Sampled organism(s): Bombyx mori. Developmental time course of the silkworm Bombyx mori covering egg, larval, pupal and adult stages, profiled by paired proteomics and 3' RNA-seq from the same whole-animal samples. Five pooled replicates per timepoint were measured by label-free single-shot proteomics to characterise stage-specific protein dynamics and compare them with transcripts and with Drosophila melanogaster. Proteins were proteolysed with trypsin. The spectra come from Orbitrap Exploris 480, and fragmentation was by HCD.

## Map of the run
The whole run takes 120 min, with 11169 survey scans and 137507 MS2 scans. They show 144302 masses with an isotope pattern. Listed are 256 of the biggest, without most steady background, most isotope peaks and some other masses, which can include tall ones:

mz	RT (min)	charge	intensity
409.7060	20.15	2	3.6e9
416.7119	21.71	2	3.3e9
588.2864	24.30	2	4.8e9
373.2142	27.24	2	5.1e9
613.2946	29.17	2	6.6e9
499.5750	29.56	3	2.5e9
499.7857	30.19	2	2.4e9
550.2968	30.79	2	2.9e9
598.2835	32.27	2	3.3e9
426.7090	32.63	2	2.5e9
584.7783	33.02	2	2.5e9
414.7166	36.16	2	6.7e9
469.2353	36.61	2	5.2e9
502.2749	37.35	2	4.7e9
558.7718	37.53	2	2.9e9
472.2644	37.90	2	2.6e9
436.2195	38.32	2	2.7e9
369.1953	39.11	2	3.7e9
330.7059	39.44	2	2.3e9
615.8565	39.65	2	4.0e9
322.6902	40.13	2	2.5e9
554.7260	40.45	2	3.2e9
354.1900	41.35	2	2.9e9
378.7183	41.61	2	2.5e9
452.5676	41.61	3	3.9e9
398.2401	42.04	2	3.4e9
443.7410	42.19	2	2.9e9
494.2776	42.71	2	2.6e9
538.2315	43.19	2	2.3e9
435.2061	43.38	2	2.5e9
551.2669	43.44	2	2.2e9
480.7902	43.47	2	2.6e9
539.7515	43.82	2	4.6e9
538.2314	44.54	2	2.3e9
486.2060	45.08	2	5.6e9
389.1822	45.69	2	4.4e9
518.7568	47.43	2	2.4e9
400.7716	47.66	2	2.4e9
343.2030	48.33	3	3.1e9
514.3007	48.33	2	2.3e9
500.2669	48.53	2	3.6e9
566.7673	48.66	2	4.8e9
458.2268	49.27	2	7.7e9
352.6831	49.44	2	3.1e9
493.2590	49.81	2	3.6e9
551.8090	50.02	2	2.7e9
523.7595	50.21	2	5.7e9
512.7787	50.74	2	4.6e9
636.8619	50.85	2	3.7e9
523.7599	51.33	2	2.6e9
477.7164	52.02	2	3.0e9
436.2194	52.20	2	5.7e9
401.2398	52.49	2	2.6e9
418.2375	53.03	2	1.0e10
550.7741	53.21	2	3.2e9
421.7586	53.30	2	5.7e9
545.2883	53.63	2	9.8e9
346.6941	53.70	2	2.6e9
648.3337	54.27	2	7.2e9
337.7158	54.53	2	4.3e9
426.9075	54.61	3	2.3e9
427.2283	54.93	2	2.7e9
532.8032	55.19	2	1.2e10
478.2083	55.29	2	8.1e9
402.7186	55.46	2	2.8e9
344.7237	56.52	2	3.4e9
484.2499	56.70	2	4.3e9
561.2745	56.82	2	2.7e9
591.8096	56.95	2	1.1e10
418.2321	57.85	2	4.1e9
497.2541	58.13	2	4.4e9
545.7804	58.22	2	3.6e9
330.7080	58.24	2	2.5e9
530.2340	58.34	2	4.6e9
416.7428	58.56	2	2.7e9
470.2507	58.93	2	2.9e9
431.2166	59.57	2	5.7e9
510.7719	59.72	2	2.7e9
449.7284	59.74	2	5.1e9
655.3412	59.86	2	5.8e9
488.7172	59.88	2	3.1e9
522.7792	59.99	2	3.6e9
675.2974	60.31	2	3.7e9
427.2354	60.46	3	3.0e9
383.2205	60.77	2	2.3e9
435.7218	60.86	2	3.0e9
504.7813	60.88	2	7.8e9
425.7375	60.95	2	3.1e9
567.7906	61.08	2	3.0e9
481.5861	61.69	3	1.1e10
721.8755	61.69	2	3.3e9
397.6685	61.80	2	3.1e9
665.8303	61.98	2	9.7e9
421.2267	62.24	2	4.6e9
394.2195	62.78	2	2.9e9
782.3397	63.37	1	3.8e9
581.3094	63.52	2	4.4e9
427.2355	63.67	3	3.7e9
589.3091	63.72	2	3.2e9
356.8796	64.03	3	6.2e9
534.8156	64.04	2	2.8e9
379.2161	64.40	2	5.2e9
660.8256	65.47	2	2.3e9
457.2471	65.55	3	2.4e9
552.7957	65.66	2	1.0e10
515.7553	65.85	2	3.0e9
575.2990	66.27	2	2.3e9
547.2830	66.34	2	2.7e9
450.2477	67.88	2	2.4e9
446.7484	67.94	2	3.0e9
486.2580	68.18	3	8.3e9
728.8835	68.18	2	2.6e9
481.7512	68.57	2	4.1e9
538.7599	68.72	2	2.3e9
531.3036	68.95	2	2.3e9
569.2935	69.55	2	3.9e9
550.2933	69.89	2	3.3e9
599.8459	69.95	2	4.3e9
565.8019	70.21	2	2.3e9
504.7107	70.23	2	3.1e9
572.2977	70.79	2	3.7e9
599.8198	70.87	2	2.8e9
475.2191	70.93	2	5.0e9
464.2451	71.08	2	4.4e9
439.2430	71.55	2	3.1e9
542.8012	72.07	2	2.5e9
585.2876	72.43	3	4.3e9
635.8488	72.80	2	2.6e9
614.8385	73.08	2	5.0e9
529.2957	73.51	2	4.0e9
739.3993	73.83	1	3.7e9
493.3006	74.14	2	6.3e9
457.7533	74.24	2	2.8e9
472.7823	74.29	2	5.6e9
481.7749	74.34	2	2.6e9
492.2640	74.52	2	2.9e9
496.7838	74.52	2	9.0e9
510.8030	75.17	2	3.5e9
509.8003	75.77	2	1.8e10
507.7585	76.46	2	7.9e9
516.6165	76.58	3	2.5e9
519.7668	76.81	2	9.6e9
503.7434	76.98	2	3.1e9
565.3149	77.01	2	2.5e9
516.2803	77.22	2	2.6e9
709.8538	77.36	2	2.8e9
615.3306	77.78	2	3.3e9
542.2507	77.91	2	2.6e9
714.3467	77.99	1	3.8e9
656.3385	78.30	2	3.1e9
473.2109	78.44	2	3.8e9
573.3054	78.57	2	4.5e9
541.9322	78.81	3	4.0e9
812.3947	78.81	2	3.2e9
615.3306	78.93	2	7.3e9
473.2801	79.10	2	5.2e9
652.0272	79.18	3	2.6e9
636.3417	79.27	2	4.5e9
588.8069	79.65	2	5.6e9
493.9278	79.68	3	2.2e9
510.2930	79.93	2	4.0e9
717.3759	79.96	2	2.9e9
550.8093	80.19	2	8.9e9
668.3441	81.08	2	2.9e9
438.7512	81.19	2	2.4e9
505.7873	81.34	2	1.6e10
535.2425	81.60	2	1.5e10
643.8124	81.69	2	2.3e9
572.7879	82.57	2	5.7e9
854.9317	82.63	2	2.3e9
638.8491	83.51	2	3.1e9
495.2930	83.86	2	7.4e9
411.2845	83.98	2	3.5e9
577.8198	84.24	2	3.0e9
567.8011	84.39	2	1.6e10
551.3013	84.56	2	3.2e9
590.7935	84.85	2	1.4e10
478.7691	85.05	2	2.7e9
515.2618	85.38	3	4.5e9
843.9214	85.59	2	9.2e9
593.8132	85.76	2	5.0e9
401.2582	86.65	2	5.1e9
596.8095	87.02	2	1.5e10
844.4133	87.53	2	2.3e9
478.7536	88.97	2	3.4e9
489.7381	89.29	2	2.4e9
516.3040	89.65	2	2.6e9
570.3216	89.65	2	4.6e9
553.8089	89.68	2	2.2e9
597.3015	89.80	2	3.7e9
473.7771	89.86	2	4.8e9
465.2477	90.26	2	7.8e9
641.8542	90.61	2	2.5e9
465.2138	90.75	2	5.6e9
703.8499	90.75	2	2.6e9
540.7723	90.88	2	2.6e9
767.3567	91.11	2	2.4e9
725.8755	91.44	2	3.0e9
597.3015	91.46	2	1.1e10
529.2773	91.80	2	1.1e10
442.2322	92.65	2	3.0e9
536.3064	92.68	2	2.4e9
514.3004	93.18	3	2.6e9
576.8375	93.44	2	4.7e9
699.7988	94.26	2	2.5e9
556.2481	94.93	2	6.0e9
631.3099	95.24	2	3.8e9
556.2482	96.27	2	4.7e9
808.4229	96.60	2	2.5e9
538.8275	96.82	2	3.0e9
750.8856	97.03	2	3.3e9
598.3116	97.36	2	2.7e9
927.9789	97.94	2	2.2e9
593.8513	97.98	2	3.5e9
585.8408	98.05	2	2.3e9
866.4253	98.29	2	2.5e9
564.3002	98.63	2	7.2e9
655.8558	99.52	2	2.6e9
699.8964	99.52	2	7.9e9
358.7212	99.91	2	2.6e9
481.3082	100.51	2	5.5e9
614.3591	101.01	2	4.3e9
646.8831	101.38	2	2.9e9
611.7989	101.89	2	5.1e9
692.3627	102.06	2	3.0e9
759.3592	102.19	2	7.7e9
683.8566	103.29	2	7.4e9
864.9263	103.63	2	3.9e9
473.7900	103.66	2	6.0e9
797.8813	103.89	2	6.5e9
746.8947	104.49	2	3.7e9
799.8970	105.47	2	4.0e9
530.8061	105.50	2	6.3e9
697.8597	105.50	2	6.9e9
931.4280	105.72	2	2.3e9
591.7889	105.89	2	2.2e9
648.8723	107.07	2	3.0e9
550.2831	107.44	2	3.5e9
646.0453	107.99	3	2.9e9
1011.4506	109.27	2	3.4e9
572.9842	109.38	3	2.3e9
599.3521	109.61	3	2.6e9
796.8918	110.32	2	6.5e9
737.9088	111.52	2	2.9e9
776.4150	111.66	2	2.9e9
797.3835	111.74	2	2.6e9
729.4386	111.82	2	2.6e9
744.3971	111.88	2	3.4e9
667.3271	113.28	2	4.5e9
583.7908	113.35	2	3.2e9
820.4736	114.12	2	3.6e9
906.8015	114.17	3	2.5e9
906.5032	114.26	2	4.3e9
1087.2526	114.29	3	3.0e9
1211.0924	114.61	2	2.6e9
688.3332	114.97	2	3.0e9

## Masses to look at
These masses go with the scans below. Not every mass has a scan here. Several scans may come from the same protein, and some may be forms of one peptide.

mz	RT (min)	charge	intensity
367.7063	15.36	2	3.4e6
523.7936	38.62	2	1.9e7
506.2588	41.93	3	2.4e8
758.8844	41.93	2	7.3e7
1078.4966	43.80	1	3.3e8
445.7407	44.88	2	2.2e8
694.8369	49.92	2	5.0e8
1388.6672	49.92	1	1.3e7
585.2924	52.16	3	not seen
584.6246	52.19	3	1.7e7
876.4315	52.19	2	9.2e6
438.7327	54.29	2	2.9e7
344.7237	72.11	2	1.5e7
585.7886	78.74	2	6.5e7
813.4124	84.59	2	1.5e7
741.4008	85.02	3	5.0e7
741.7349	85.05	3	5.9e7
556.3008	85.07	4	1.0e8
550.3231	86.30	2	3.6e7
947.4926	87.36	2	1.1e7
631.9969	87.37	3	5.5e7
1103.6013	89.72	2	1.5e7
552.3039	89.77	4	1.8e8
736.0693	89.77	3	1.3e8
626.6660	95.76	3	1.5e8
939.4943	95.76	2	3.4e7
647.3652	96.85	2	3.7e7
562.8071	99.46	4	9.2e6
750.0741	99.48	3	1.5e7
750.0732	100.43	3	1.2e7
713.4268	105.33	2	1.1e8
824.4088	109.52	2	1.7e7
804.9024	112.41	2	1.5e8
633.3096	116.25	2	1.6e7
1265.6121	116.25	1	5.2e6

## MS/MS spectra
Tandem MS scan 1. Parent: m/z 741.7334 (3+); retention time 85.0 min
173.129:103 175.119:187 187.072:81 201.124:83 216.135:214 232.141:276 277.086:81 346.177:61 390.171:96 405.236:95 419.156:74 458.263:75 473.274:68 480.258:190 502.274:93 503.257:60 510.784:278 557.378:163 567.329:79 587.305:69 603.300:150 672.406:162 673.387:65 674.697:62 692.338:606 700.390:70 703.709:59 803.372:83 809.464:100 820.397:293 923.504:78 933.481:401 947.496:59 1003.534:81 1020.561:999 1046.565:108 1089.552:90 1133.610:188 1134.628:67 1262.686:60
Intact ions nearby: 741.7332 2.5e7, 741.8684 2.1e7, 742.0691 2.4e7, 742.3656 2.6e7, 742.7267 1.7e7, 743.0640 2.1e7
First choice: ISKEELLM(ox)EIPNHDALVVR picked at isotope +1
Confidence: 99%
From: D-3-phosphoglycerate dehydrogenase (bmphgdh, H9JRZ9)
Ions assigned:
1020.561: y9
510.784: y9 2+
216.135: int(SK)
175.119: y1
557.378: y5
672.406: y6
173.129: a2
809.464: y7
390.171: int(LM(ox)E)
405.236: y7 2+
502.274: y9-NH3 2+
1089.552: b9
201.124: b2
277.086: int(M(ox)E)
1003.534: y9-NH3
187.072: int(DA)
567.329: y10 2+
923.504: y8
458.263: b4
700.390: b6
587.305: b5
674.697: y17 3+
1262.686: y11
503.257: int(ELLM(ox))
947.496: y16 2+
703.709: y18 3+

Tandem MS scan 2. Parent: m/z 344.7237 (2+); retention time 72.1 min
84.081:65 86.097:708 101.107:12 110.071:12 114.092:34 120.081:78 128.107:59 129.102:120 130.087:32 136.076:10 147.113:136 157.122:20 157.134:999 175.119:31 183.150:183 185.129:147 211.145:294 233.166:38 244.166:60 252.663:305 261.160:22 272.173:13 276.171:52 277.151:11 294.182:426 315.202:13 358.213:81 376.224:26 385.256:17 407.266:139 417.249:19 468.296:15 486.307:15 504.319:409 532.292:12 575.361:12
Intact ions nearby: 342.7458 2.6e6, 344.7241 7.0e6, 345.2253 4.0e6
First choice: not identified

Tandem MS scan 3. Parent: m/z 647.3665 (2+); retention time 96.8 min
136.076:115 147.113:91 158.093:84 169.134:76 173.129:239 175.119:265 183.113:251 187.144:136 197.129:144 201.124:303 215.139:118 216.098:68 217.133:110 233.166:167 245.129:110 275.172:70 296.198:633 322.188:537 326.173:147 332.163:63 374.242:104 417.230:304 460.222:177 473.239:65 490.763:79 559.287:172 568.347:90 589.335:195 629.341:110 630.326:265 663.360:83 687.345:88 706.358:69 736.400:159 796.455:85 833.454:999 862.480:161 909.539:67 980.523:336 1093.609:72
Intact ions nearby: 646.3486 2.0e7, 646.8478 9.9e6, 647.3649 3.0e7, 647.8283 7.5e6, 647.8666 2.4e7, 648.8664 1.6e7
First choice: VTIFPFSQVQK
Confidence: 99%
From: Inosine/uridine-preferring nucleoside hydrolase domain-containing protein (A0A8R2QY73)
Ions assigned:
833.454: y7
296.198: b3-H2O
980.523: y8
417.230: y7 2+
201.124: b2
183.113: b2-H2O
173.129: a2
589.335: y5
460.222: int(PFSQ)
559.287: int(PFSQV)
736.400: y6
197.129: int(TI-H2O)
187.144: int(TI-CO)
215.139: int(TI)
245.129: int(FP)
217.133: int(FP-CO)
374.242: y3
147.113: y1
687.345: int(PFSQVQ)
490.763: y8 2+
1093.609: y9
275.172: y2
216.098: int(SQ)
332.163: int(PFS)

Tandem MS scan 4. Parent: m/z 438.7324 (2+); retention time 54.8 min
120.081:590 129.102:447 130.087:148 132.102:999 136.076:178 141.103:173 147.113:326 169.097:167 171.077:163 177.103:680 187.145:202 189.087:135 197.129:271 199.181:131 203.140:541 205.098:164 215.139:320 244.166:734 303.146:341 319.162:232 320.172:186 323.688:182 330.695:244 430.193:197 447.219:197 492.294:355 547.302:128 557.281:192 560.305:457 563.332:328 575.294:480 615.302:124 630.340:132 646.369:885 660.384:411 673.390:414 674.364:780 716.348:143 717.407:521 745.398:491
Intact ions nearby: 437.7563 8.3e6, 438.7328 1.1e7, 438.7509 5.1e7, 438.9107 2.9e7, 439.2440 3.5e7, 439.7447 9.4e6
First choice: TDPAFLGR
Confidence: 90%
From: Inosine/uridine-preferring nucleoside hydrolase domain-containing protein (A0A8R2QY73)
Ions assigned:
120.081: imm(F)
660.384: y6
492.294: y4
563.332: y5
330.695: y6 2+
189.087: a2

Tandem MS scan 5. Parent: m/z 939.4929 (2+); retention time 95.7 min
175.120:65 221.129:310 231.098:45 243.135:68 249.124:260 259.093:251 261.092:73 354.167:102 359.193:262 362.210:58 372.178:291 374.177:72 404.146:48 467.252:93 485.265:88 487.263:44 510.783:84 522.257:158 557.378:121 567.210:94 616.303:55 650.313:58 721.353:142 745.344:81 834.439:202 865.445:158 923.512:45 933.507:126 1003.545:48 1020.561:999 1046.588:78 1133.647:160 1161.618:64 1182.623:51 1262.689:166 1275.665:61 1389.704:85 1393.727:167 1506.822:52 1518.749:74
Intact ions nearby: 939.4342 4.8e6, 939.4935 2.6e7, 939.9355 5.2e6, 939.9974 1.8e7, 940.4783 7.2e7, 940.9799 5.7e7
First choice: EELLMEIPNHDALVVR
Confidence: 99%
From: D-3-phosphoglycerate dehydrogenase (bmphgdh, H9JRZ9)
Ions assigned:
1020.561: y9
372.178: b3
259.093: b2
1393.727: y12
1262.689: y11
1133.647: y10
557.378: y5
354.167: b3-H2O
467.252: b4-H2O
485.265: b4
510.783: y9 2+
745.344: b6
261.092: int(ME)
374.177: int(LME)
243.135: int(EL)
175.120: y1
616.303: b5
1506.822: y13
1003.545: y9-NH3
923.512: y8
231.098: a2
487.263: int(ELLM)

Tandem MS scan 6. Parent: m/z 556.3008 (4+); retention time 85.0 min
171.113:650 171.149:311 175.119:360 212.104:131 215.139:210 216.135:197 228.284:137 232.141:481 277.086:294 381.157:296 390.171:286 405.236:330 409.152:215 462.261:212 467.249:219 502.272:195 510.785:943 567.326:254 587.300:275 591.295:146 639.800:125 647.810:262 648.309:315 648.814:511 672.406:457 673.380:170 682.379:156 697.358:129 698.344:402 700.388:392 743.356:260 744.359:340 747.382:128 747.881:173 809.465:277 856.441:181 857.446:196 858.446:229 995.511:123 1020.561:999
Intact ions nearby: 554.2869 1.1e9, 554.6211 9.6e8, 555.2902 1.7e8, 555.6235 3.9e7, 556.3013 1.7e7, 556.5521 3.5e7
Compared with scan 5, the neutral mass is about 344.20 Da heavier. Shared peaks include that scan's y1, y9 and y9 2+.
First choice: ISKEELLM(ox)EIPNHDALVVR
Confidence: 90%
From: D-3-phosphoglycerate dehydrogenase (bmphgdh, H9JRZ9)
Ions assigned:
1020.561: y9
510.785: y9 2+
672.406: y6
700.388: b6
175.119: y1
405.236: y7 2+
648.309: int(PNHDAL)
277.086: int(M(ox)E)
390.171: int(LM(ox)E)
809.465: y7
587.300: b5
567.326: y10 2+
462.261: y8 2+
216.135: int(SK)
502.272: y9-NH3 2+
682.379: b6-H2O
212.104: int(PN)

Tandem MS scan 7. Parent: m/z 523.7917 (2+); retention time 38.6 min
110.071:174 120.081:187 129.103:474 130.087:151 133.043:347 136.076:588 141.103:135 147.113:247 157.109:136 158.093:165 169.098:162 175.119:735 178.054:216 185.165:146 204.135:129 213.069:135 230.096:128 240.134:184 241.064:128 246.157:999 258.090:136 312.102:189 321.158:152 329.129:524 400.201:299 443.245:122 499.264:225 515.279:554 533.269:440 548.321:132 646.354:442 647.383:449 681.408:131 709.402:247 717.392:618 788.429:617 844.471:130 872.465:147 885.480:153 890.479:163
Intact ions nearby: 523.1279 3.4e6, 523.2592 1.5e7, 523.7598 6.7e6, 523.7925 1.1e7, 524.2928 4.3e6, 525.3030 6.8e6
First choice: RQDVPIYR
Confidence: 99%
From: Inosine/uridine-preferring nucleoside hydrolase domain-containing protein (A0A8R2QY73)
Ions assigned:
175.119: y1
136.076: imm(Y)
515.279: precursor-NH3 2+
709.402: b6
499.264: b4
158.093: y1-NH3
890.479: y7
321.158: y2-NH3
872.465: b7
157.109: y1-H2O
548.321: y4
681.408: a6
844.471: a7
Probable co-eluting peptide: C(cam)PAALTADAR (2+, m/z 523.26): y2 246.157, b2 258.090, b3 329.129, y5 533.269, y6 646.354, y7 717.392, y8 788.429, y9 885.480

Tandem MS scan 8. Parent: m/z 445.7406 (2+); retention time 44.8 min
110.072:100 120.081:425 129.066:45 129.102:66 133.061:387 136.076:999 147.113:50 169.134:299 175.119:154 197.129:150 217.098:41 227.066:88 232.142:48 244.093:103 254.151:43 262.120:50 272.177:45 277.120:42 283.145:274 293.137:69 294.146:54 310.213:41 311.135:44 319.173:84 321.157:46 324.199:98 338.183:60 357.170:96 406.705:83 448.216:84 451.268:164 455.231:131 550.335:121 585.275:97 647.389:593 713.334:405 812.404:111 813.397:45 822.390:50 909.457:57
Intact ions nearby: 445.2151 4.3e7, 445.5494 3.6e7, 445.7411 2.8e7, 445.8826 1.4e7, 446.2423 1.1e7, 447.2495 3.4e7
First choice: QDVPIYR
Confidence: 30%
Competing matches: QDPVIYR, 15%; none of these, 55%
The order of two neighbouring residues is in doubt.
From: Inosine/uridine-preferring nucleoside hydrolase domain-containing protein (A0A8R2QY73), if the peptide is right
Ions assigned, taking the likeliest candidate:
136.076: imm(Y)
647.389: y5
451.268: y3
175.119: y1
244.093: b2
324.199: y5 2+
227.066: b2-NH3
338.183: y2
321.157: y2-NH3
310.213: int(VPI)

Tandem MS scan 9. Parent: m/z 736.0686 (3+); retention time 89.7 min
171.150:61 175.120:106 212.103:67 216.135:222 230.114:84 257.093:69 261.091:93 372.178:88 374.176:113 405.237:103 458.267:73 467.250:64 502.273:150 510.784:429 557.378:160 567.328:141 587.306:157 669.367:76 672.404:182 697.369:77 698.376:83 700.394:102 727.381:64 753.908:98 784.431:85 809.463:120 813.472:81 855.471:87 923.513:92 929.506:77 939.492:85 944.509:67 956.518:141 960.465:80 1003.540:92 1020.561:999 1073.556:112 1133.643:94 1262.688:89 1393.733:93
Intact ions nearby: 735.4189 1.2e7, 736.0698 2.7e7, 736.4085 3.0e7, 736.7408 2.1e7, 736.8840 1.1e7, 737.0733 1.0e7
Against scan 6, this peptide measures about 15.99 Da lighter. Recurring here: that scan's b6, y1, y6, y7, y7 2+, y9, y9 2+ and y10 2+.
First choice: ISKEELLMEIPNHDALVVR
Confidence: 99%
From: D-3-phosphoglycerate dehydrogenase (bmphgdh, H9JRZ9)
Ions assigned:
1020.561: y9
510.784: y9 2+
216.135: int(SK)
672.404: y6
557.378: y5
587.306: b5
502.273: y9-NH3 2+
567.328: y10 2+
809.463: y7
374.176: int(LME)
1073.556: b9
175.120: y1
405.237: y7 2+
700.394: b6
753.908: y13 2+
1133.643: y10
1393.733: y12
261.091: int(ME)
923.513: y8
1003.540: y17 2+
1262.688: y11
372.178: int(EEL)
939.492: y16 2+
698.376: y18 3+
813.472: b7
697.369: y12 2+
669.367: y17 3+
458.267: b4
212.103: int(PN)
944.509: b8

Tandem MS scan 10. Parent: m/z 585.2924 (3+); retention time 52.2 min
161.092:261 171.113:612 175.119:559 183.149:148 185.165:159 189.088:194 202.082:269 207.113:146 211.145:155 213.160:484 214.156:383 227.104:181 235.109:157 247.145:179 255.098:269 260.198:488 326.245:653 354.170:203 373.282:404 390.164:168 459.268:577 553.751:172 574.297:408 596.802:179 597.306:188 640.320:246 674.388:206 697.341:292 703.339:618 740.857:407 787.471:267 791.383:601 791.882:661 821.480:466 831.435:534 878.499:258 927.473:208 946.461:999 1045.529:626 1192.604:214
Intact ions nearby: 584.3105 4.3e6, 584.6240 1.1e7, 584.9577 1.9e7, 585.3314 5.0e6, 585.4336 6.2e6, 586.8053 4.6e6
First choice: GITSNSFVDKEDANVR picked at isotope +2
Confidence: 99%
From: Inosine/uridine-preferring nucleoside hydrolase domain-containing protein (A0A8R2QY73)
Ions assigned:
946.461: y8
791.882: y14 2+ M+1
1045.529: y9
703.339: y6
171.113: b2
791.383: y14 2+
459.268: y4
175.119: y1
831.435: y7
574.297: y5
740.857: y13 2+
697.341: y12 2+
202.082: int(SN)
161.092: int(TS-CO)
640.320: y11 2+
1192.604: y10
189.088: int(TS)
597.306: y10 2+ M+1
596.802: y10 2+
247.145: int(FV)
390.164: int(TSNS)
235.109: int(SF)
207.113: int(SF-CO)

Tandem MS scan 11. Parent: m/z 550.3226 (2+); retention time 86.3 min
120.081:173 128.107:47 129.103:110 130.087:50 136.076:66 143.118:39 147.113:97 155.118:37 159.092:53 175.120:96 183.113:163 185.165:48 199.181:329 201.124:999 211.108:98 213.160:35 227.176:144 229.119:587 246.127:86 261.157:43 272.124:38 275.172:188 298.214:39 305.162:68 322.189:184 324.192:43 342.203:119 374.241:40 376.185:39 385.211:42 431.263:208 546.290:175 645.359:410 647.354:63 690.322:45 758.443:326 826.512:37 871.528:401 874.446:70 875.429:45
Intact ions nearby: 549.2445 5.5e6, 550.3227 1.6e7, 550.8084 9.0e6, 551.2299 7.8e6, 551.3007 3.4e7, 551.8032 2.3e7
First choice: (ac)-SVLIVDGVGAK
Confidence: 60%
Competing matches: none of these, 40%
From: D-3-phosphoglycerate dehydrogenase (bmphgdh, H9JRZ9), if the peptide is right
Ions assigned:
201.124: a2
229.119: b2
645.359: y7
871.528: y9
199.181: int(LI-CO)
758.443: y8
431.263: y5
275.172: y3
546.290: y6
227.176: int(LI)
342.203: b3
129.103: y1-H2O
211.108: b2-H2O
147.113: y1
130.087: y1-NH3
185.165: int(VL-CO)
324.192: b3-H2O
385.211: int(IVDG)
374.241: y4
272.124: int(VDG)
213.160: int(VL)

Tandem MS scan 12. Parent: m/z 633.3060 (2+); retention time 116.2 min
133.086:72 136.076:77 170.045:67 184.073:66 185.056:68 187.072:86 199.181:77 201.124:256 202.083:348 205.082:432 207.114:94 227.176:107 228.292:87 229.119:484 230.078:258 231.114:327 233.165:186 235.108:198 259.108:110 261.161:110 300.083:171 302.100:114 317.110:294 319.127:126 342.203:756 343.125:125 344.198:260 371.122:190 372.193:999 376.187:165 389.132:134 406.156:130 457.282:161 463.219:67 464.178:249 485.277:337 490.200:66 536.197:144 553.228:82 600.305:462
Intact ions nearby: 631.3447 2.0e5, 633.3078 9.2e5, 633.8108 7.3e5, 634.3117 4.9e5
First choice: (pyro)-QFLLDLFSNDA
Confidence: 99%
From: Inosine/uridine-preferring nucleoside hydrolase domain-containing protein (A0A8R2QY73)
Ions assigned:
372.193: b3
342.203: int(LLD)
229.119: int(LD)
600.305: b5
205.082: y2
202.083: int(SN)
485.277: b4
231.114: a2
317.110: int(SND)
344.198: a3
230.078: int(ND)
201.124: int(LD-CO)
464.178: int(FSND)
235.108: int(FS)
233.165: int(FL-CO)
376.187: int(DLF)
457.282: a4
536.197: y5-NH3
389.132: y4-NH3
406.156: y4
319.127: y3
302.100: y3-NH3
261.161: int(FL)
259.108: b2
227.176: int(LL)
207.114: int(FS-CO)
187.072: y2-H2O
553.228: y5
199.181: int(LL-CO)
463.219: int(DLFS)
184.073: int(SN-H2O)

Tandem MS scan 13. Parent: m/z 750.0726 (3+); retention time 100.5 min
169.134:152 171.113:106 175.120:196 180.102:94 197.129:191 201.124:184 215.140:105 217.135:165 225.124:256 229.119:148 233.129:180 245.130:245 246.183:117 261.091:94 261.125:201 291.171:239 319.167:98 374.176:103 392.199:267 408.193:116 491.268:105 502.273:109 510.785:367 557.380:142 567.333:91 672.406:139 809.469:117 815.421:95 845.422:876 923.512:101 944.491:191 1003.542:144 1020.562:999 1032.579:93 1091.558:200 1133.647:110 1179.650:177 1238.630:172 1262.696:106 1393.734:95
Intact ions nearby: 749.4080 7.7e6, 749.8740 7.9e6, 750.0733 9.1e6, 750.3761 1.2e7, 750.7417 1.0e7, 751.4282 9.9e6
Against scan 9, the neutral mass is about 42.01 Da heavier. Shared peaks include scan 9's y8, y9, y9 2+, y10, y10 2+, y11, y12 and y17 2+.
First choice: (ac)-ISKEELLMEIPNHDALVVR
Confidence: 70%
Competing matches: ISK(ac)EELLMEIPNHDALVVR, 5%; none of these, 25%
Localization is not certain.
From: D-3-phosphoglycerate dehydrogenase (bmphgdh, H9JRZ9), if the peptide is right
Ions assigned, taking the likeliest candidate:
1020.562: y9
510.785: y9 2+
225.124: b2-H2O
175.120: y1
1003.542: y17 2+
557.380: y5
672.406: y6
809.469: y7
1133.647: y10
502.273: y9-NH3 2+
1262.696: y11
215.140: a2
374.176: int(LME)
923.512: y8
1393.734: y12
261.091: int(ME)
567.333: y10 2+

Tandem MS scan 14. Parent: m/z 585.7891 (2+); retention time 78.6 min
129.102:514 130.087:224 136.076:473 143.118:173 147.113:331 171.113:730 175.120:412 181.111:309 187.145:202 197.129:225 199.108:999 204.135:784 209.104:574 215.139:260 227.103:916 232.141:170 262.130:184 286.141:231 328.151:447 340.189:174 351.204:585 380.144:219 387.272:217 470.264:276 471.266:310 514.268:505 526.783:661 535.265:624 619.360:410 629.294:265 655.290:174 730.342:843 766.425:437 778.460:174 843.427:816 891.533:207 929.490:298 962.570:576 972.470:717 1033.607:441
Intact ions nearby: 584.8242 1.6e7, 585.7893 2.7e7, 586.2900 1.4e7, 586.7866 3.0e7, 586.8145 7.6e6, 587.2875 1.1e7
First choice: TPEITDYFGK
Confidence: 99%
From: Inosine/uridine-preferring nucleoside hydrolase domain-containing protein (A0A8R2QY73)
Ions assigned:
199.108: b2
227.103: int(PE)
730.342: y6
843.427: y7
204.135: y2
171.113: a2
972.470: y8
535.265: y9 2+
351.204: y3
129.102: y1-H2O
514.268: y4
136.076: imm(Y)
328.151: b3
147.113: y1
629.294: y5
215.139: int(IT)
197.129: int(IT-H2O)
130.087: y1-NH3
380.144: int(TDY)
187.145: int(IT-CO)
340.189: int(PEI)
Probable co-eluting peptide: HAAIYLDVLR (2+, m/z 585.84): y1 175.120, b2 209.104, y3 387.272, y7 891.533, y8 962.570, y9 1033.607

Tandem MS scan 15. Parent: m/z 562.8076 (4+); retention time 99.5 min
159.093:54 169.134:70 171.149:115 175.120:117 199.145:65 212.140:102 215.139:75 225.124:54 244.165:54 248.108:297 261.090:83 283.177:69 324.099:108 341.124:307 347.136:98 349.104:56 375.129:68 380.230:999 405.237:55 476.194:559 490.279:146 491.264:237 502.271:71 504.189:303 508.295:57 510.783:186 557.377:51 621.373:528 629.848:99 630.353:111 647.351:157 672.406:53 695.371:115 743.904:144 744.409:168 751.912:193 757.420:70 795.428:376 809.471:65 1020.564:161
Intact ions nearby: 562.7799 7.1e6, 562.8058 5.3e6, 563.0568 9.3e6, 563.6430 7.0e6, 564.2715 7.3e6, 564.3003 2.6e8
First choice: (ac)-ISKEELLMEIPNHDALVVR
Confidence: 35%
Competing matches: none of these, 65%
From: D-3-phosphoglycerate dehydrogenase (bmphgdh, H9JRZ9), if the peptide is right
Ions assigned:
510.783: y9 2+
1020.564: y9
175.120: y1
215.139: a2
502.271: y9-NH3 2+
809.471: y7
405.237: y7 2+
225.124: b2-H2O
672.406: y6
557.377: y5

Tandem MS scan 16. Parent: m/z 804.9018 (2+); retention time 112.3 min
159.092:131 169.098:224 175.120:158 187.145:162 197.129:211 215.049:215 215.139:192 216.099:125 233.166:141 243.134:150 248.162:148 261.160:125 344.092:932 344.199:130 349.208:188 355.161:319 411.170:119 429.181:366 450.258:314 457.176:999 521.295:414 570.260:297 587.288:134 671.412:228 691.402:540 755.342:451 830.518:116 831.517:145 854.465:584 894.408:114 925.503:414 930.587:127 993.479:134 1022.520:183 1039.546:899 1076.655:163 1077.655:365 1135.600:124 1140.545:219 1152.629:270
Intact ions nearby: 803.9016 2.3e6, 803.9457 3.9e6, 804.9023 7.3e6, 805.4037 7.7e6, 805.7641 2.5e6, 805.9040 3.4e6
First choice: C(pyrocam)AELLNAYGIATTTK
Confidence: 75%
Competing matches: none of these, 25%
From: D-3-phosphoglycerate dehydrogenase (bmphgdh, H9JRZ9), if the peptide is right
Ions assigned:
457.176: b4
344.092: b3
1039.546: y10
854.465: y8
691.402: y7
755.342: b7
521.295: y5
925.503: y9
429.181: a4
450.258: y4
570.260: b5
1152.629: y11
215.049: b2
215.139: int(EL-CO)
349.208: y3
1022.520: y10-NH3
243.134: int(EL)
248.162: y2
1135.600: y11-NH3

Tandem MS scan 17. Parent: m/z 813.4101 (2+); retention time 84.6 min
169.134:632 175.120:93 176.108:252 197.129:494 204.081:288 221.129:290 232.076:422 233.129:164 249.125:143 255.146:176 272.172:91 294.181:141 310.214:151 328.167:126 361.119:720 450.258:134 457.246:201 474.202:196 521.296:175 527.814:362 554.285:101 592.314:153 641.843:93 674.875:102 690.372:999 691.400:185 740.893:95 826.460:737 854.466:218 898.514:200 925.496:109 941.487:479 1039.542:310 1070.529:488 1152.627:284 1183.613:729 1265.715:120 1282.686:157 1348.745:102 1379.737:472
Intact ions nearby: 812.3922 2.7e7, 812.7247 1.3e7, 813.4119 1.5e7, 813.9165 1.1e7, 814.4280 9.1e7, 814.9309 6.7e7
First choice: C(cam)AELLNAYGIATTTK
Confidence: 90%
From: D-3-phosphoglycerate dehydrogenase (bmphgdh, H9JRZ9)
Ions assigned:
361.119: b3
232.076: b2
1039.542: y10
204.081: a2
1152.627: y11
854.466: y8
474.202: b4
691.400: y7
521.296: y5
450.258: y4
1265.715: y12
925.496: y9

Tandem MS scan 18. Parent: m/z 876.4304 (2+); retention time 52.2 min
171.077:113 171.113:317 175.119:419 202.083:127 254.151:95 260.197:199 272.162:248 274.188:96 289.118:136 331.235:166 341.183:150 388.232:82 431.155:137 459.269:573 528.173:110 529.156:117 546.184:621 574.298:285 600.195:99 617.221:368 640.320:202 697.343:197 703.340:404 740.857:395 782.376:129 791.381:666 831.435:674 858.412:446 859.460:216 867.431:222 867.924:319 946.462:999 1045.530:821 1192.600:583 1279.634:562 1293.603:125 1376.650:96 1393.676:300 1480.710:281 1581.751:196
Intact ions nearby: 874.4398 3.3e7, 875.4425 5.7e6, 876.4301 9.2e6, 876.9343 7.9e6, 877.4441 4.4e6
First choice: GITSNSFVDKEDANVR
Confidence: 99%
From: Inosine/uridine-preferring nucleoside hydrolase domain-containing protein (A0A8R2QY73)
Ions assigned:
946.462: y8
1045.530: y9
831.435: y7
791.381: y14 2+
1192.600: y10
459.269: y4
1279.634: y11
175.119: y1
703.340: y6
740.857: y13 2+
867.924: precursor-NH3 2+
171.113: b2
1393.676: y12
574.298: y5
1480.710: y13
272.162: b3
867.431: precursor-H2O 2+
640.320: y11 2+
697.343: y12 2+
1581.751: y14
341.183: b4-H2O
289.118: int(SNS)
782.376: y14-H2O 2+
202.083: int(SN)
1293.603: b12
274.188: y2
1376.650: y12-NH3
254.151: b3-H2O
388.232: y3

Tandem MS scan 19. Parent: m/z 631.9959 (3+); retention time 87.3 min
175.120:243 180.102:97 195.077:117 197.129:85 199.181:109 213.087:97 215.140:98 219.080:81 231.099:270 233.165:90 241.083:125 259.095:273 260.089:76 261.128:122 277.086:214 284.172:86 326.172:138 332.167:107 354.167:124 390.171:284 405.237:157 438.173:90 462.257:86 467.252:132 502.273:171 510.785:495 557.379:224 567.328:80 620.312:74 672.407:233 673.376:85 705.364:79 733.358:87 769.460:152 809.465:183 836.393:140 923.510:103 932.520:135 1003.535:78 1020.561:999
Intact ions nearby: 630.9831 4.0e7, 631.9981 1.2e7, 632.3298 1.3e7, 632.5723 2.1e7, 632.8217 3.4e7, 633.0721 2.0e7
Against scan 5, this peptide measures about 15.99 Da heavier. The peaks in common include that scan's b2, y1, y5, y8, y9 and y9 2+.
First choice: EELLM(ox)EIPNHDALVVR
Confidence: 99%
From: D-3-phosphoglycerate dehydrogenase (bmphgdh, H9JRZ9)
Ions assigned:
1020.561: y9
510.785: y9 2+
390.171: int(LM(ox)E)
259.095: b2
231.099: a2
175.120: y1
672.407: y6
557.379: y5
277.086: int(M(ox)E)
809.465: y7
502.273: y9-NH3 2+
405.237: y7 2+
467.252: b4-H2O
241.083: b2-H2O
354.167: b3-H2O
261.128: int(LM(ox))
923.510: y8
438.173: int(NHDA)
462.257: y8 2+
567.328: y10 2+
705.364: y12 2+
1003.535: y9-NH3

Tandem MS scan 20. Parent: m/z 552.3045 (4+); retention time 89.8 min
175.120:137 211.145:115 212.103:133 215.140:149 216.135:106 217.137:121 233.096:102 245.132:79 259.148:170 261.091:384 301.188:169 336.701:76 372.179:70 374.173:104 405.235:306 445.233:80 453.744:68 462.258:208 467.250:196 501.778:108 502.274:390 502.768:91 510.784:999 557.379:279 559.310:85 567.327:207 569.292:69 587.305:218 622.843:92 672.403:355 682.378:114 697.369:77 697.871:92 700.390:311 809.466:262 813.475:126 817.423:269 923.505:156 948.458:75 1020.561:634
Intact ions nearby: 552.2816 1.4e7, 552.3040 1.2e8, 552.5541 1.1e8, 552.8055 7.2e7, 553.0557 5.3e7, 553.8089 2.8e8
The same neutral mass as scan 9, in a different charge state and at about the same time. Shared peaks include that scan's y6, y7, y7 2+, y8, y9, y9 2+, y10 2+ and y12 2+.
First choice: ISKEELLMEIPNHDALVVR
Confidence: 99%
From: D-3-phosphoglycerate dehydrogenase (bmphgdh, H9JRZ9)
Ions assigned:
510.784: y9 2+
1020.561: y9
502.274: y9-NH3 2+
261.091: int(ME)
672.403: y6
700.390: b6
405.235: y7 2+
557.379: y5
809.466: y7
587.305: b5
462.258: y8 2+
567.327: y10 2+
923.505: y8
175.120: y1
212.103: int(PN)
813.475: b7
217.137: int(LM-CO)
211.145: int(IP)
682.378: b6-H2O
501.778: y9-H2O 2+
216.135: int(SK)
374.173: int(LME)
233.096: int(ME-CO)
697.871: y12 2+ M+1
622.843: y11-H2O 2+
559.310: a5
245.132: int(LM)
697.369: y12 2+
372.179: int(EEL)
569.292: b5-H2O
453.744: y8-NH3 2+

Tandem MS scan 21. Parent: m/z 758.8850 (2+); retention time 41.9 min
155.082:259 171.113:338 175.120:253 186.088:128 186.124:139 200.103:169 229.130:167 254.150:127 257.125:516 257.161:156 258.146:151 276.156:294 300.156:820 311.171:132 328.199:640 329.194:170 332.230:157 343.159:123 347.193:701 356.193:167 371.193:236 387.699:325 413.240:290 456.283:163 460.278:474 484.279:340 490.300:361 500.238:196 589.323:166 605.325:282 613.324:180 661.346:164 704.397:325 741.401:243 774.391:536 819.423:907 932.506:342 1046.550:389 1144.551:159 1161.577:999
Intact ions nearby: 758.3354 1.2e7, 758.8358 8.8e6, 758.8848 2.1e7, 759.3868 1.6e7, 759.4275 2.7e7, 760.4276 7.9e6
First choice: AGAGVDNIDVDSAGKK
Confidence: 99%
From: D-3-phosphoglycerate dehydrogenase (bmphgdh, H9JRZ9)
Ions assigned:
1161.577: y11
819.423: y8
328.199: a5
257.125: b4
1046.550: y10
490.300: y5
932.506: y9
704.397: y7
605.325: y6
200.103: b3
356.193: b5
229.130: a4
1144.551: y11-NH3
332.230: y3
257.161: int(AGK)
186.088: int(GAG)
343.159: int(DNI)

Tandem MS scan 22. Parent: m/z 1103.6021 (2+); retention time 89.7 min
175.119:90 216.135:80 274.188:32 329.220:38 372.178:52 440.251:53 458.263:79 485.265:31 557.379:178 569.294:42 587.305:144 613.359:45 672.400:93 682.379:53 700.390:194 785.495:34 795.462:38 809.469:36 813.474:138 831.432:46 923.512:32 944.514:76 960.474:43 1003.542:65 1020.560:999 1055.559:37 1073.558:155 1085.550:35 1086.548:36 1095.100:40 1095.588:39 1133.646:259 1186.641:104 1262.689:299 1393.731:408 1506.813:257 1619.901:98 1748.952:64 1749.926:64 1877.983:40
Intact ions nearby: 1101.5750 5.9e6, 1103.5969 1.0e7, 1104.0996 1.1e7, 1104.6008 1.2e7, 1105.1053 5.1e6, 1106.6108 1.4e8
Same neutral mass as scan 20, at another charge and at about the same time. The peaks in common include that scan's b6, b7, y1, y5, y6, y7, y8 and y9.
First choice: ISKEELLMEIPNHDALVVR
Confidence: 99%
From: D-3-phosphoglycerate dehydrogenase (bmphgdh, H9JRZ9)
Ions assigned:
1020.560: y9
1393.731: y12
1262.689: y11
1133.646: y10
1506.813: y13
700.390: b6
557.379: y5
1073.558: b9
587.305: b5
813.474: b7
1186.641: b10
1619.901: y14
672.400: y6
175.119: y1
216.135: int(SK)
458.263: b4
944.514: b8
1003.542: y17 2+
1748.952: y15
682.379: b6-H2O
440.251: b4-H2O
372.178: int(EEL)
569.294: b5-H2O
1877.983: y16
329.220: b3
795.462: b7-H2O
809.469: y7
274.188: y2
923.512: y8
485.265: int(EELL)

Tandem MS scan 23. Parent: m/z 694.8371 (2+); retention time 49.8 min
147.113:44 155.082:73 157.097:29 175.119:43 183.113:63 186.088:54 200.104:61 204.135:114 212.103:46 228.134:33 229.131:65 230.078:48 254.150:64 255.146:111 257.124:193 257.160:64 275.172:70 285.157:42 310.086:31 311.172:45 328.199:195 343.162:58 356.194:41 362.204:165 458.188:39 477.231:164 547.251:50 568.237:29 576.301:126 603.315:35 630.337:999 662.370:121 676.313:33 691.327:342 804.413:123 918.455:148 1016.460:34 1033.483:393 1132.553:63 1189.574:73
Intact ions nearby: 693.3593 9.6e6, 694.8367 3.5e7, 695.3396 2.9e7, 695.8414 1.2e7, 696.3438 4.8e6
Against scan 21, this peptide measures about 128.10 Da lighter. The peaks in common include scan 21's b3, b4 and b5. Moved by the same mass: that scan's y3 to 204.135 (y2 here), y5 to 362.204 (y4 here), y6 to 477.231 (y5 here), y7 to 576.301 (y6 here), y8 to 691.327 (y7 here).
First choice: AGAGVDNIDVDSAGK
Confidence: 99%
From: D-3-phosphoglycerate dehydrogenase (bmphgdh, H9JRZ9)
Ions assigned:
1033.483: y10
691.327: y7
328.199: a5
257.124: b4
362.204: y4
477.231: y5
918.455: y9
576.301: y6
804.413: y8
204.135: y2
1189.574: y12
275.172: y3
229.131: a4
257.160: y3-H2O
1132.553: y11
200.104: b3
343.162: int(DNI)
186.088: int(GAG)
230.078: int(DN)
147.113: y1
285.157: int(GAGV)
356.194: b5
458.188: int(DNID)
1016.460: y10-NH3
228.134: int(NI)
157.097: int(GV)
568.237: b7-NH3

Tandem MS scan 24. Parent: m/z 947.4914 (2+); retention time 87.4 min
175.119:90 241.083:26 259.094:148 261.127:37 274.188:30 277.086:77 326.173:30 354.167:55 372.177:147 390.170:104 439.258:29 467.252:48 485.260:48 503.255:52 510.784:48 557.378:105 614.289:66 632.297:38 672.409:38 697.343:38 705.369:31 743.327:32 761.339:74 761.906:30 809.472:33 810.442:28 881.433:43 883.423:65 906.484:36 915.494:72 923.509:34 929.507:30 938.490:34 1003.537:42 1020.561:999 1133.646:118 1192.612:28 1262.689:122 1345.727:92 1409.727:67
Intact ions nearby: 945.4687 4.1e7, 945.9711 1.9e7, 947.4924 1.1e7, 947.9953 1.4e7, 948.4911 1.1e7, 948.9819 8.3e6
Same neutral mass as scan 19, at another charge and at about the same time. The peaks in common include scan 19's y1, y5, y6, y7, y8, y9, y9 2+ and y12 2+.
First choice: EELLM(ox)EIPNHDALVVR
Confidence: 99%
From: D-3-phosphoglycerate dehydrogenase (bmphgdh, H9JRZ9)
Ions assigned:
1020.561: y9
259.094: b2
372.177: b3
1262.689: y11
1133.646: y10
557.378: y5
390.170: int(LM(ox)E)
1345.727: y12-CH4SO
175.119: y1
277.086: int(M(ox)E)
761.339: b6
915.494: precursor-CH4SO 2+
1409.727: y12
614.289: b5-H2O
354.167: b3-H2O
503.255: int(ELLM(ox))
485.260: b4
510.784: y9 2+
467.252: b4-H2O
1003.537: y9-NH3
632.297: b5
697.343: b6-CH4SO
672.409: y6
261.127: int(LM(ox))
906.484: y8-NH3
923.509: y8
938.490: precursor-H2O 2+
809.472: y7
743.327: b6-H2O
705.369: y12 2+
274.188: y2
761.906: y13 2+
241.083: b2-H2O

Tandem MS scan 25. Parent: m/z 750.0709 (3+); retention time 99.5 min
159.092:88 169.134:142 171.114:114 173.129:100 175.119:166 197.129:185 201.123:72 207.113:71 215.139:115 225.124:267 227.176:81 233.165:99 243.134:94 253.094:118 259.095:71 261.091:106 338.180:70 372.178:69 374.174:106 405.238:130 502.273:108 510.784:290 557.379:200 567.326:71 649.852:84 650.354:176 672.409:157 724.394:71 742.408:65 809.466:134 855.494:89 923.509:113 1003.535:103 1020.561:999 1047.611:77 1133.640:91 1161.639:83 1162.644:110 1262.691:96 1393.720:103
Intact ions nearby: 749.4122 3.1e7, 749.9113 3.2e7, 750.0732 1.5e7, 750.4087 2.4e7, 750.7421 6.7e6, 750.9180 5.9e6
Against scan 22, the neutral mass is about 42.00 Da heavier. The peaks in common include scan 22's y6, y7, y8, y9, y10, y11, y12 and y17 2+. Shifted by that mass: that scan's b6 to 742.408, b7 to 855.494.
First choice: (ac)-ISKEELLMEIPNHDALVVR
Confidence: 85%
Competing matches: none of these, 15%
From: D-3-phosphoglycerate dehydrogenase (bmphgdh, H9JRZ9)
Ions assigned:
1020.561: y9
510.784: y9 2+
225.124: b2-H2O
557.379: y5
175.119: y1
672.409: y6
809.466: y7
405.238: y7 2+
253.094: int(HD)
215.139: a2
923.509: y8
502.273: y9-NH3 2+
261.091: int(ME)
374.174: int(LME)
1003.535: y17 2+
1393.720: y12
1262.691: y11
243.134: b2
1133.640: y10
855.494: b7
227.176: int(LL)
259.095: int(EE)
724.394: b6-H2O
567.326: y10 2+
372.178: int(EEL)
742.408: b6

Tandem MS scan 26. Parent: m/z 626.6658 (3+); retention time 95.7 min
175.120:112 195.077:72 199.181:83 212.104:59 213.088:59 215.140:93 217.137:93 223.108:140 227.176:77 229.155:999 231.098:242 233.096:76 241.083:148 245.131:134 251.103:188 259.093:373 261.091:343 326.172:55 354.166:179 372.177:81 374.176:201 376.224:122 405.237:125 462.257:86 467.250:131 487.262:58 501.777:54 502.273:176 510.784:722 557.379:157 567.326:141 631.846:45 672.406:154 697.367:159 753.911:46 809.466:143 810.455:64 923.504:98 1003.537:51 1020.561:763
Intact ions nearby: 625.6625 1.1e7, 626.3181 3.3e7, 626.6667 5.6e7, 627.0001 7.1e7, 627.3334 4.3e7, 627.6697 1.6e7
The same neutral mass as scan 5, at another charge and at about the same time. Recurring here: that scan's b2, b3, y1, y5, y8, y9 and y9 2+.
First choice: EELLMEIPNHDALVVR
Confidence: 99%
From: D-3-phosphoglycerate dehydrogenase (bmphgdh, H9JRZ9)
Ions assigned:
1020.561: y9
510.784: y9 2+
259.093: b2
261.091: int(ME)
231.098: a2
374.176: int(LME)
354.166: b3-H2O
502.273: y9-NH3 2+
697.367: y12 2+
557.379: y5
672.406: y6
241.083: b2-H2O
809.466: y7
567.326: y10 2+
245.131: int(LM)
467.250: b4-H2O
405.237: y7 2+
175.120: y1
923.504: y8
217.137: int(LM-CO)
462.257: y8 2+
199.181: int(LL-CO)
372.177: b3
227.176: int(LL)
233.096: int(ME-CO)
810.455: y14 2+
212.104: int(PN)
487.262: int(ELLM)
501.777: y9-H2O 2+
1003.537: y9-NH3
753.911: y13 2+
631.846: y11 2+

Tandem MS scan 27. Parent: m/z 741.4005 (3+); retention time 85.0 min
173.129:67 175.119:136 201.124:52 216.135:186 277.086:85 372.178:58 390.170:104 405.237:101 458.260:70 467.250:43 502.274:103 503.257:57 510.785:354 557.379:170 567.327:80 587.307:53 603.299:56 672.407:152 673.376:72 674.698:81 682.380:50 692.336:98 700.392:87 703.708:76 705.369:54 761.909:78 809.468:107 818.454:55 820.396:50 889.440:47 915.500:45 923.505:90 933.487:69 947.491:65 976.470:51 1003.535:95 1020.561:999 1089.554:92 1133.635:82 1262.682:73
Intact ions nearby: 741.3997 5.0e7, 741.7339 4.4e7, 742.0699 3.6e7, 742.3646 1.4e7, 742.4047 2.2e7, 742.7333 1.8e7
The same neutral mass as scan 6, in a different charge state and at about the same time. Shared peaks include that scan's b6, y1, y6, y7, y7 2+, y9, y9 2+ and y10 2+.
First choice: ISKEELLM(ox)EIPNHDALVVR
Confidence: 99%
From: D-3-phosphoglycerate dehydrogenase (bmphgdh, H9JRZ9)
Ions assigned:
1020.561: y9
510.785: y9 2+
216.135: int(SK)
557.379: y5
672.407: y6
175.119: y1
809.468: y7
390.170: int(LM(ox)E)
502.274: y9-NH3 2+
405.237: y7 2+
1003.535: y9-NH3
1089.554: b9
923.505: y8
700.392: b6
277.086: int(M(ox)E)
674.698: y17 3+
567.327: y10 2+
761.909: y13 2+
703.708: y18 3+
1262.682: y11
458.260: b4
173.129: a2
947.491: y16 2+
372.178: int(EEL)
503.257: int(ELLM(ox))
818.454: y14 2+
705.369: y12 2+
587.307: b5
201.124: b2
682.380: b6-H2O
915.500: y16-CH4SO 2+

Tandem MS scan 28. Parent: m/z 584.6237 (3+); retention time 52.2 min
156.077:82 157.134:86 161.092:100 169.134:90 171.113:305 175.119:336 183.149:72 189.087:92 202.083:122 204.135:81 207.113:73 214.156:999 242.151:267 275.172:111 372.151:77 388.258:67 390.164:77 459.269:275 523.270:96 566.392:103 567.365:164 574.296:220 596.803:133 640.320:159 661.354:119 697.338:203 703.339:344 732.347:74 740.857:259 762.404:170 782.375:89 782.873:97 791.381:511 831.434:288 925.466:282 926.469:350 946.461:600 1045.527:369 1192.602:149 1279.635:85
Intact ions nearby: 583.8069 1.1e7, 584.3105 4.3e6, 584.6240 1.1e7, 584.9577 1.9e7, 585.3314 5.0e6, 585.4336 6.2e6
The same neutral mass as scan 18, at another charge and at about the same time. The peaks in common include that scan's y8, y9, y10, y11, y11 2+, y12 2+, y13 2+ and y14 2+.
First choice: GITSNSFVDKEDANVR
Confidence: 99%
From: Inosine/uridine-preferring nucleoside hydrolase domain-containing protein (A0A8R2QY73)
Ions assigned:
946.461: y8
791.381: y14 2+
1045.527: y9
703.339: y6
175.119: y1
171.113: b2
831.434: y7
459.269: y4
740.857: y13 2+
574.296: y5
697.338: y12 2+
640.320: y11 2+
1192.602: y10
596.803: y10 2+
202.083: int(SN)
161.092: int(TS-CO)
782.873: y14-NH3 2+
523.270: y9 2+
189.087: int(TS)
782.375: y14-H2O 2+
1279.635: y11
390.164: int(TSNS)
732.347: y13-NH3 2+

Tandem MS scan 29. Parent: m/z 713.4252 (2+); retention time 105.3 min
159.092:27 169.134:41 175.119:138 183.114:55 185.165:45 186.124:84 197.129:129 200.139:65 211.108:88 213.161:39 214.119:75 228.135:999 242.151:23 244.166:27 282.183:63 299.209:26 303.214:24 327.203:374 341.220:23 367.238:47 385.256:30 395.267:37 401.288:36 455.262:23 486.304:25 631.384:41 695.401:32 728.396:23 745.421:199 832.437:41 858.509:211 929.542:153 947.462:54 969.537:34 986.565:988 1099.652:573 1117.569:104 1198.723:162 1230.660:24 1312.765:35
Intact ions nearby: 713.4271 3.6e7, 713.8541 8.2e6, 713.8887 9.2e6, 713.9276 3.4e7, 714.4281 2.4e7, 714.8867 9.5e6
First choice: INVLGAINTEIIR
Confidence: 99%
From: Inosine/uridine-preferring nucleoside hydrolase domain-containing protein (A0A8R2QY73)
Ions assigned:
228.135: b2
986.565: y9
1099.652: y10
327.203: b3
858.509: y7
745.421: y6
1198.723: y11
929.542: y8
175.119: y1
211.108: b2-NH3
186.124: int(NV-CO)
214.119: int(NV)
200.139: a2
185.165: int(VL-CO)
631.384: y5
213.161: int(VL)
401.288: y3
1312.765: y12
969.537: y9-NH3
299.209: a3
341.220: int(VLGA)
728.396: y6-NH3
242.151: int(LGA)

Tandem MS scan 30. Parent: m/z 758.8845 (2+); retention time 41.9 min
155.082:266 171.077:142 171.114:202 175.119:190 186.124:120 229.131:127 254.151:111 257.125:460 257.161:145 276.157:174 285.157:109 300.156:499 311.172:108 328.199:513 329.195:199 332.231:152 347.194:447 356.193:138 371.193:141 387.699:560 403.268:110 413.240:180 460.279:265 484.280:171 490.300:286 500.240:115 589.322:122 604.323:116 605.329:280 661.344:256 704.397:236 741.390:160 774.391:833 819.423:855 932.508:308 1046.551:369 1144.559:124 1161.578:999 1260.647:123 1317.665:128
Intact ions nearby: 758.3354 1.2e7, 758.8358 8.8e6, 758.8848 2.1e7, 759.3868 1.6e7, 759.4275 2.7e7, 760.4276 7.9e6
Same precursor as scan 21 and at about the same time. Shared peaks include scan 21's y3, y5, y6, y7, y8, y9, y10 and y11.
First choice: AGAGVDNIDVDSAGKK
Confidence: 99%
From: D-3-phosphoglycerate dehydrogenase (bmphgdh, H9JRZ9)
Ions assigned:
1161.578: y11
819.423: y8
328.199: a5
257.125: b4
1046.551: y10
932.508: y9
490.300: y5
605.329: y6
704.397: y7
332.231: y3
257.161: int(AGK)
356.193: b5
1317.665: y13
229.131: a4
1144.559: y11-NH3
1260.647: y12
186.124: int(GK)
403.268: y4
285.157: int(GAGV)

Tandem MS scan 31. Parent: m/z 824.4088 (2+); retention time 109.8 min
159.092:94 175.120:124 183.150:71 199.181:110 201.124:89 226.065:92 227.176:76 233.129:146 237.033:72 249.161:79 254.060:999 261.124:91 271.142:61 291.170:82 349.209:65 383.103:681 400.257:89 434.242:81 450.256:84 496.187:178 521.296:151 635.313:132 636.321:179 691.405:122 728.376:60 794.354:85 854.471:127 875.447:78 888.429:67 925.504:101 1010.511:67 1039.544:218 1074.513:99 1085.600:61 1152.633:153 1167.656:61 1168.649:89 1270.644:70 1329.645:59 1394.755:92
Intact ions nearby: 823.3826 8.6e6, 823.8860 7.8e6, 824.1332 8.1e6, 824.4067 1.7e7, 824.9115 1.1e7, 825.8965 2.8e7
First choice: unknown

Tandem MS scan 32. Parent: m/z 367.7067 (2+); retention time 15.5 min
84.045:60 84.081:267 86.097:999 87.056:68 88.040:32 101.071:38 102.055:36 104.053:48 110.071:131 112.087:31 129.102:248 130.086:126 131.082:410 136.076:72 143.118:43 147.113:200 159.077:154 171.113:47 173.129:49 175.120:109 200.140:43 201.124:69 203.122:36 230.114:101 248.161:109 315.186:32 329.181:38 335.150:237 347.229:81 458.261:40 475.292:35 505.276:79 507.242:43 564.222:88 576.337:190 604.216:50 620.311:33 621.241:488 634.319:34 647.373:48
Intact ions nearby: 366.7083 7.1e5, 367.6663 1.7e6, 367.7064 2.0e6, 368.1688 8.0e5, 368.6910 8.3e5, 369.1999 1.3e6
First choice: SATQVTK
Confidence: 99%
From: D-3-phosphoglycerate dehydrogenase (bmphgdh, H9JRZ9)
Ions assigned:
131.082: a2
84.081: imm(K-NH3)
129.102: y1-H2O
147.113: y1
576.337: y5
159.077: b2
130.086: y1-NH3
248.161: y2
347.229: y3
84.045: imm(Q-NH3)
647.373: y6
458.261: y4-NH3
101.071: imm(Q)
329.181: int(TQV)
475.292: y4
315.186: y6-H2O 2+

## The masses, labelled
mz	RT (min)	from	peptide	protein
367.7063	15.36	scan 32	SATQVTK	bmphgdh
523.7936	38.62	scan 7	RQDVPIYR	Inosine/uridine-preferring nucleoside hydrolase domain-containing protein (A0A8R2QY73)
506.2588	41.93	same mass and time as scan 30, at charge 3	AGAGVDNIDVDSAGKK	bmphgdh
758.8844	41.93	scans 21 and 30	AGAGVDNIDVDSAGKK	bmphgdh
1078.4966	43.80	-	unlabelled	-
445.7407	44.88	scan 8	QDVPIYR (only a guess)	Inosine/uridine-preferring nucleoside hydrolase domain-containing protein (A0A8R2QY73), if the peptide is right
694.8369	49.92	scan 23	AGAGVDNIDVDSAGK	bmphgdh
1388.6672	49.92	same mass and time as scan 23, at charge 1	AGAGVDNIDVDSAGK	bmphgdh
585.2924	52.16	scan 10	GITSNSFVDKEDANVR picked at isotope +2	Inosine/uridine-preferring nucleoside hydrolase domain-containing protein (A0A8R2QY73)
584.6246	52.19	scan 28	GITSNSFVDKEDANVR	Inosine/uridine-preferring nucleoside hydrolase domain-containing protein (A0A8R2QY73)
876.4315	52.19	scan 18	GITSNSFVDKEDANVR	Inosine/uridine-preferring nucleoside hydrolase domain-containing protein (A0A8R2QY73)
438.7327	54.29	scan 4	TDPAFLGR	Inosine/uridine-preferring nucleoside hydrolase domain-containing protein (A0A8R2QY73)
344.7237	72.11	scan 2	unlabelled	-
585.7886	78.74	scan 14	TPEITDYFGK	Inosine/uridine-preferring nucleoside hydrolase domain-containing protein (A0A8R2QY73)
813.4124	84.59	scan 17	C(cam)AELLNAYGIATTTK	bmphgdh
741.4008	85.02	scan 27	ISKEELLM(ox)EIPNHDALVVR	bmphgdh
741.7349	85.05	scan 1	ISKEELLM(ox)EIPNHDALVVR picked at isotope +1	bmphgdh
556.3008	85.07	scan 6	ISKEELLM(ox)EIPNHDALVVR	bmphgdh
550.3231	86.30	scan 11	(ac)-SVLIVDGVGAK (uncertain)	bmphgdh, if the peptide is right
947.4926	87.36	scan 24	EELLM(ox)EIPNHDALVVR	bmphgdh
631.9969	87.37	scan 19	EELLM(ox)EIPNHDALVVR	bmphgdh
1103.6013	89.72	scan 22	ISKEELLMEIPNHDALVVR	bmphgdh
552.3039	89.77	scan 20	ISKEELLMEIPNHDALVVR	bmphgdh
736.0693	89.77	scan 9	ISKEELLMEIPNHDALVVR	bmphgdh
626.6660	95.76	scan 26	EELLMEIPNHDALVVR	bmphgdh
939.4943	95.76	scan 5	EELLMEIPNHDALVVR	bmphgdh
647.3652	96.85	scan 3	VTIFPFSQVQK	Inosine/uridine-preferring nucleoside hydrolase domain-containing protein (A0A8R2QY73)
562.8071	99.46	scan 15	(ac)-ISKEELLMEIPNHDALVVR (only a guess)	bmphgdh, if the peptide is right
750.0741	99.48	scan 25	(ac)-ISKEELLMEIPNHDALVVR	bmphgdh
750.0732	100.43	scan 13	(ac)-ISKEELLMEIPNHDALVVR (uncertain)	bmphgdh, if the peptide is right
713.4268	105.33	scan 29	INVLGAINTEIIR	Inosine/uridine-preferring nucleoside hydrolase domain-containing protein (A0A8R2QY73)
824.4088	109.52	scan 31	unlabelled	-
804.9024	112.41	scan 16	C(pyrocam)AELLNAYGIATTTK (uncertain)	bmphgdh, if the peptide is right
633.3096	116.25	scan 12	(pyro)-QFLLDLFSNDA	Inosine/uridine-preferring nucleoside hydrolase domain-containing protein (A0A8R2QY73)
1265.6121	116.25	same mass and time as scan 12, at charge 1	(pyro)-QFLLDLFSNDA	Inosine/uridine-preferring nucleoside hydrolase domain-containing protein (A0A8R2QY73)

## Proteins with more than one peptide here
- Scans 1, 5, 6, 9, 17, 19, 20, 21, 22, 23, 24, 25, 26, 27, 30 and 32: 6 peptides of D-3-phosphoglycerate dehydrogenase (bmphgdh, H9JRZ9). These scans cover residues 123-137, 140-165 and 180-195 of its 432 residues. Scans 11, 13, 15 and 16 may belong here too.
- Scans 3, 4, 7, 10, 12, 14, 18, 28 and 29: 7 peptides of Inosine/uridine-preferring nucleoside hydrolase domain-containing protein (A0A8R2QY73). These scans cover residues 86-93, 102-111, 164-171, 213-223, 233-245, 296-311 and 323-333 of its 333 residues. Scan 8 may belong here too.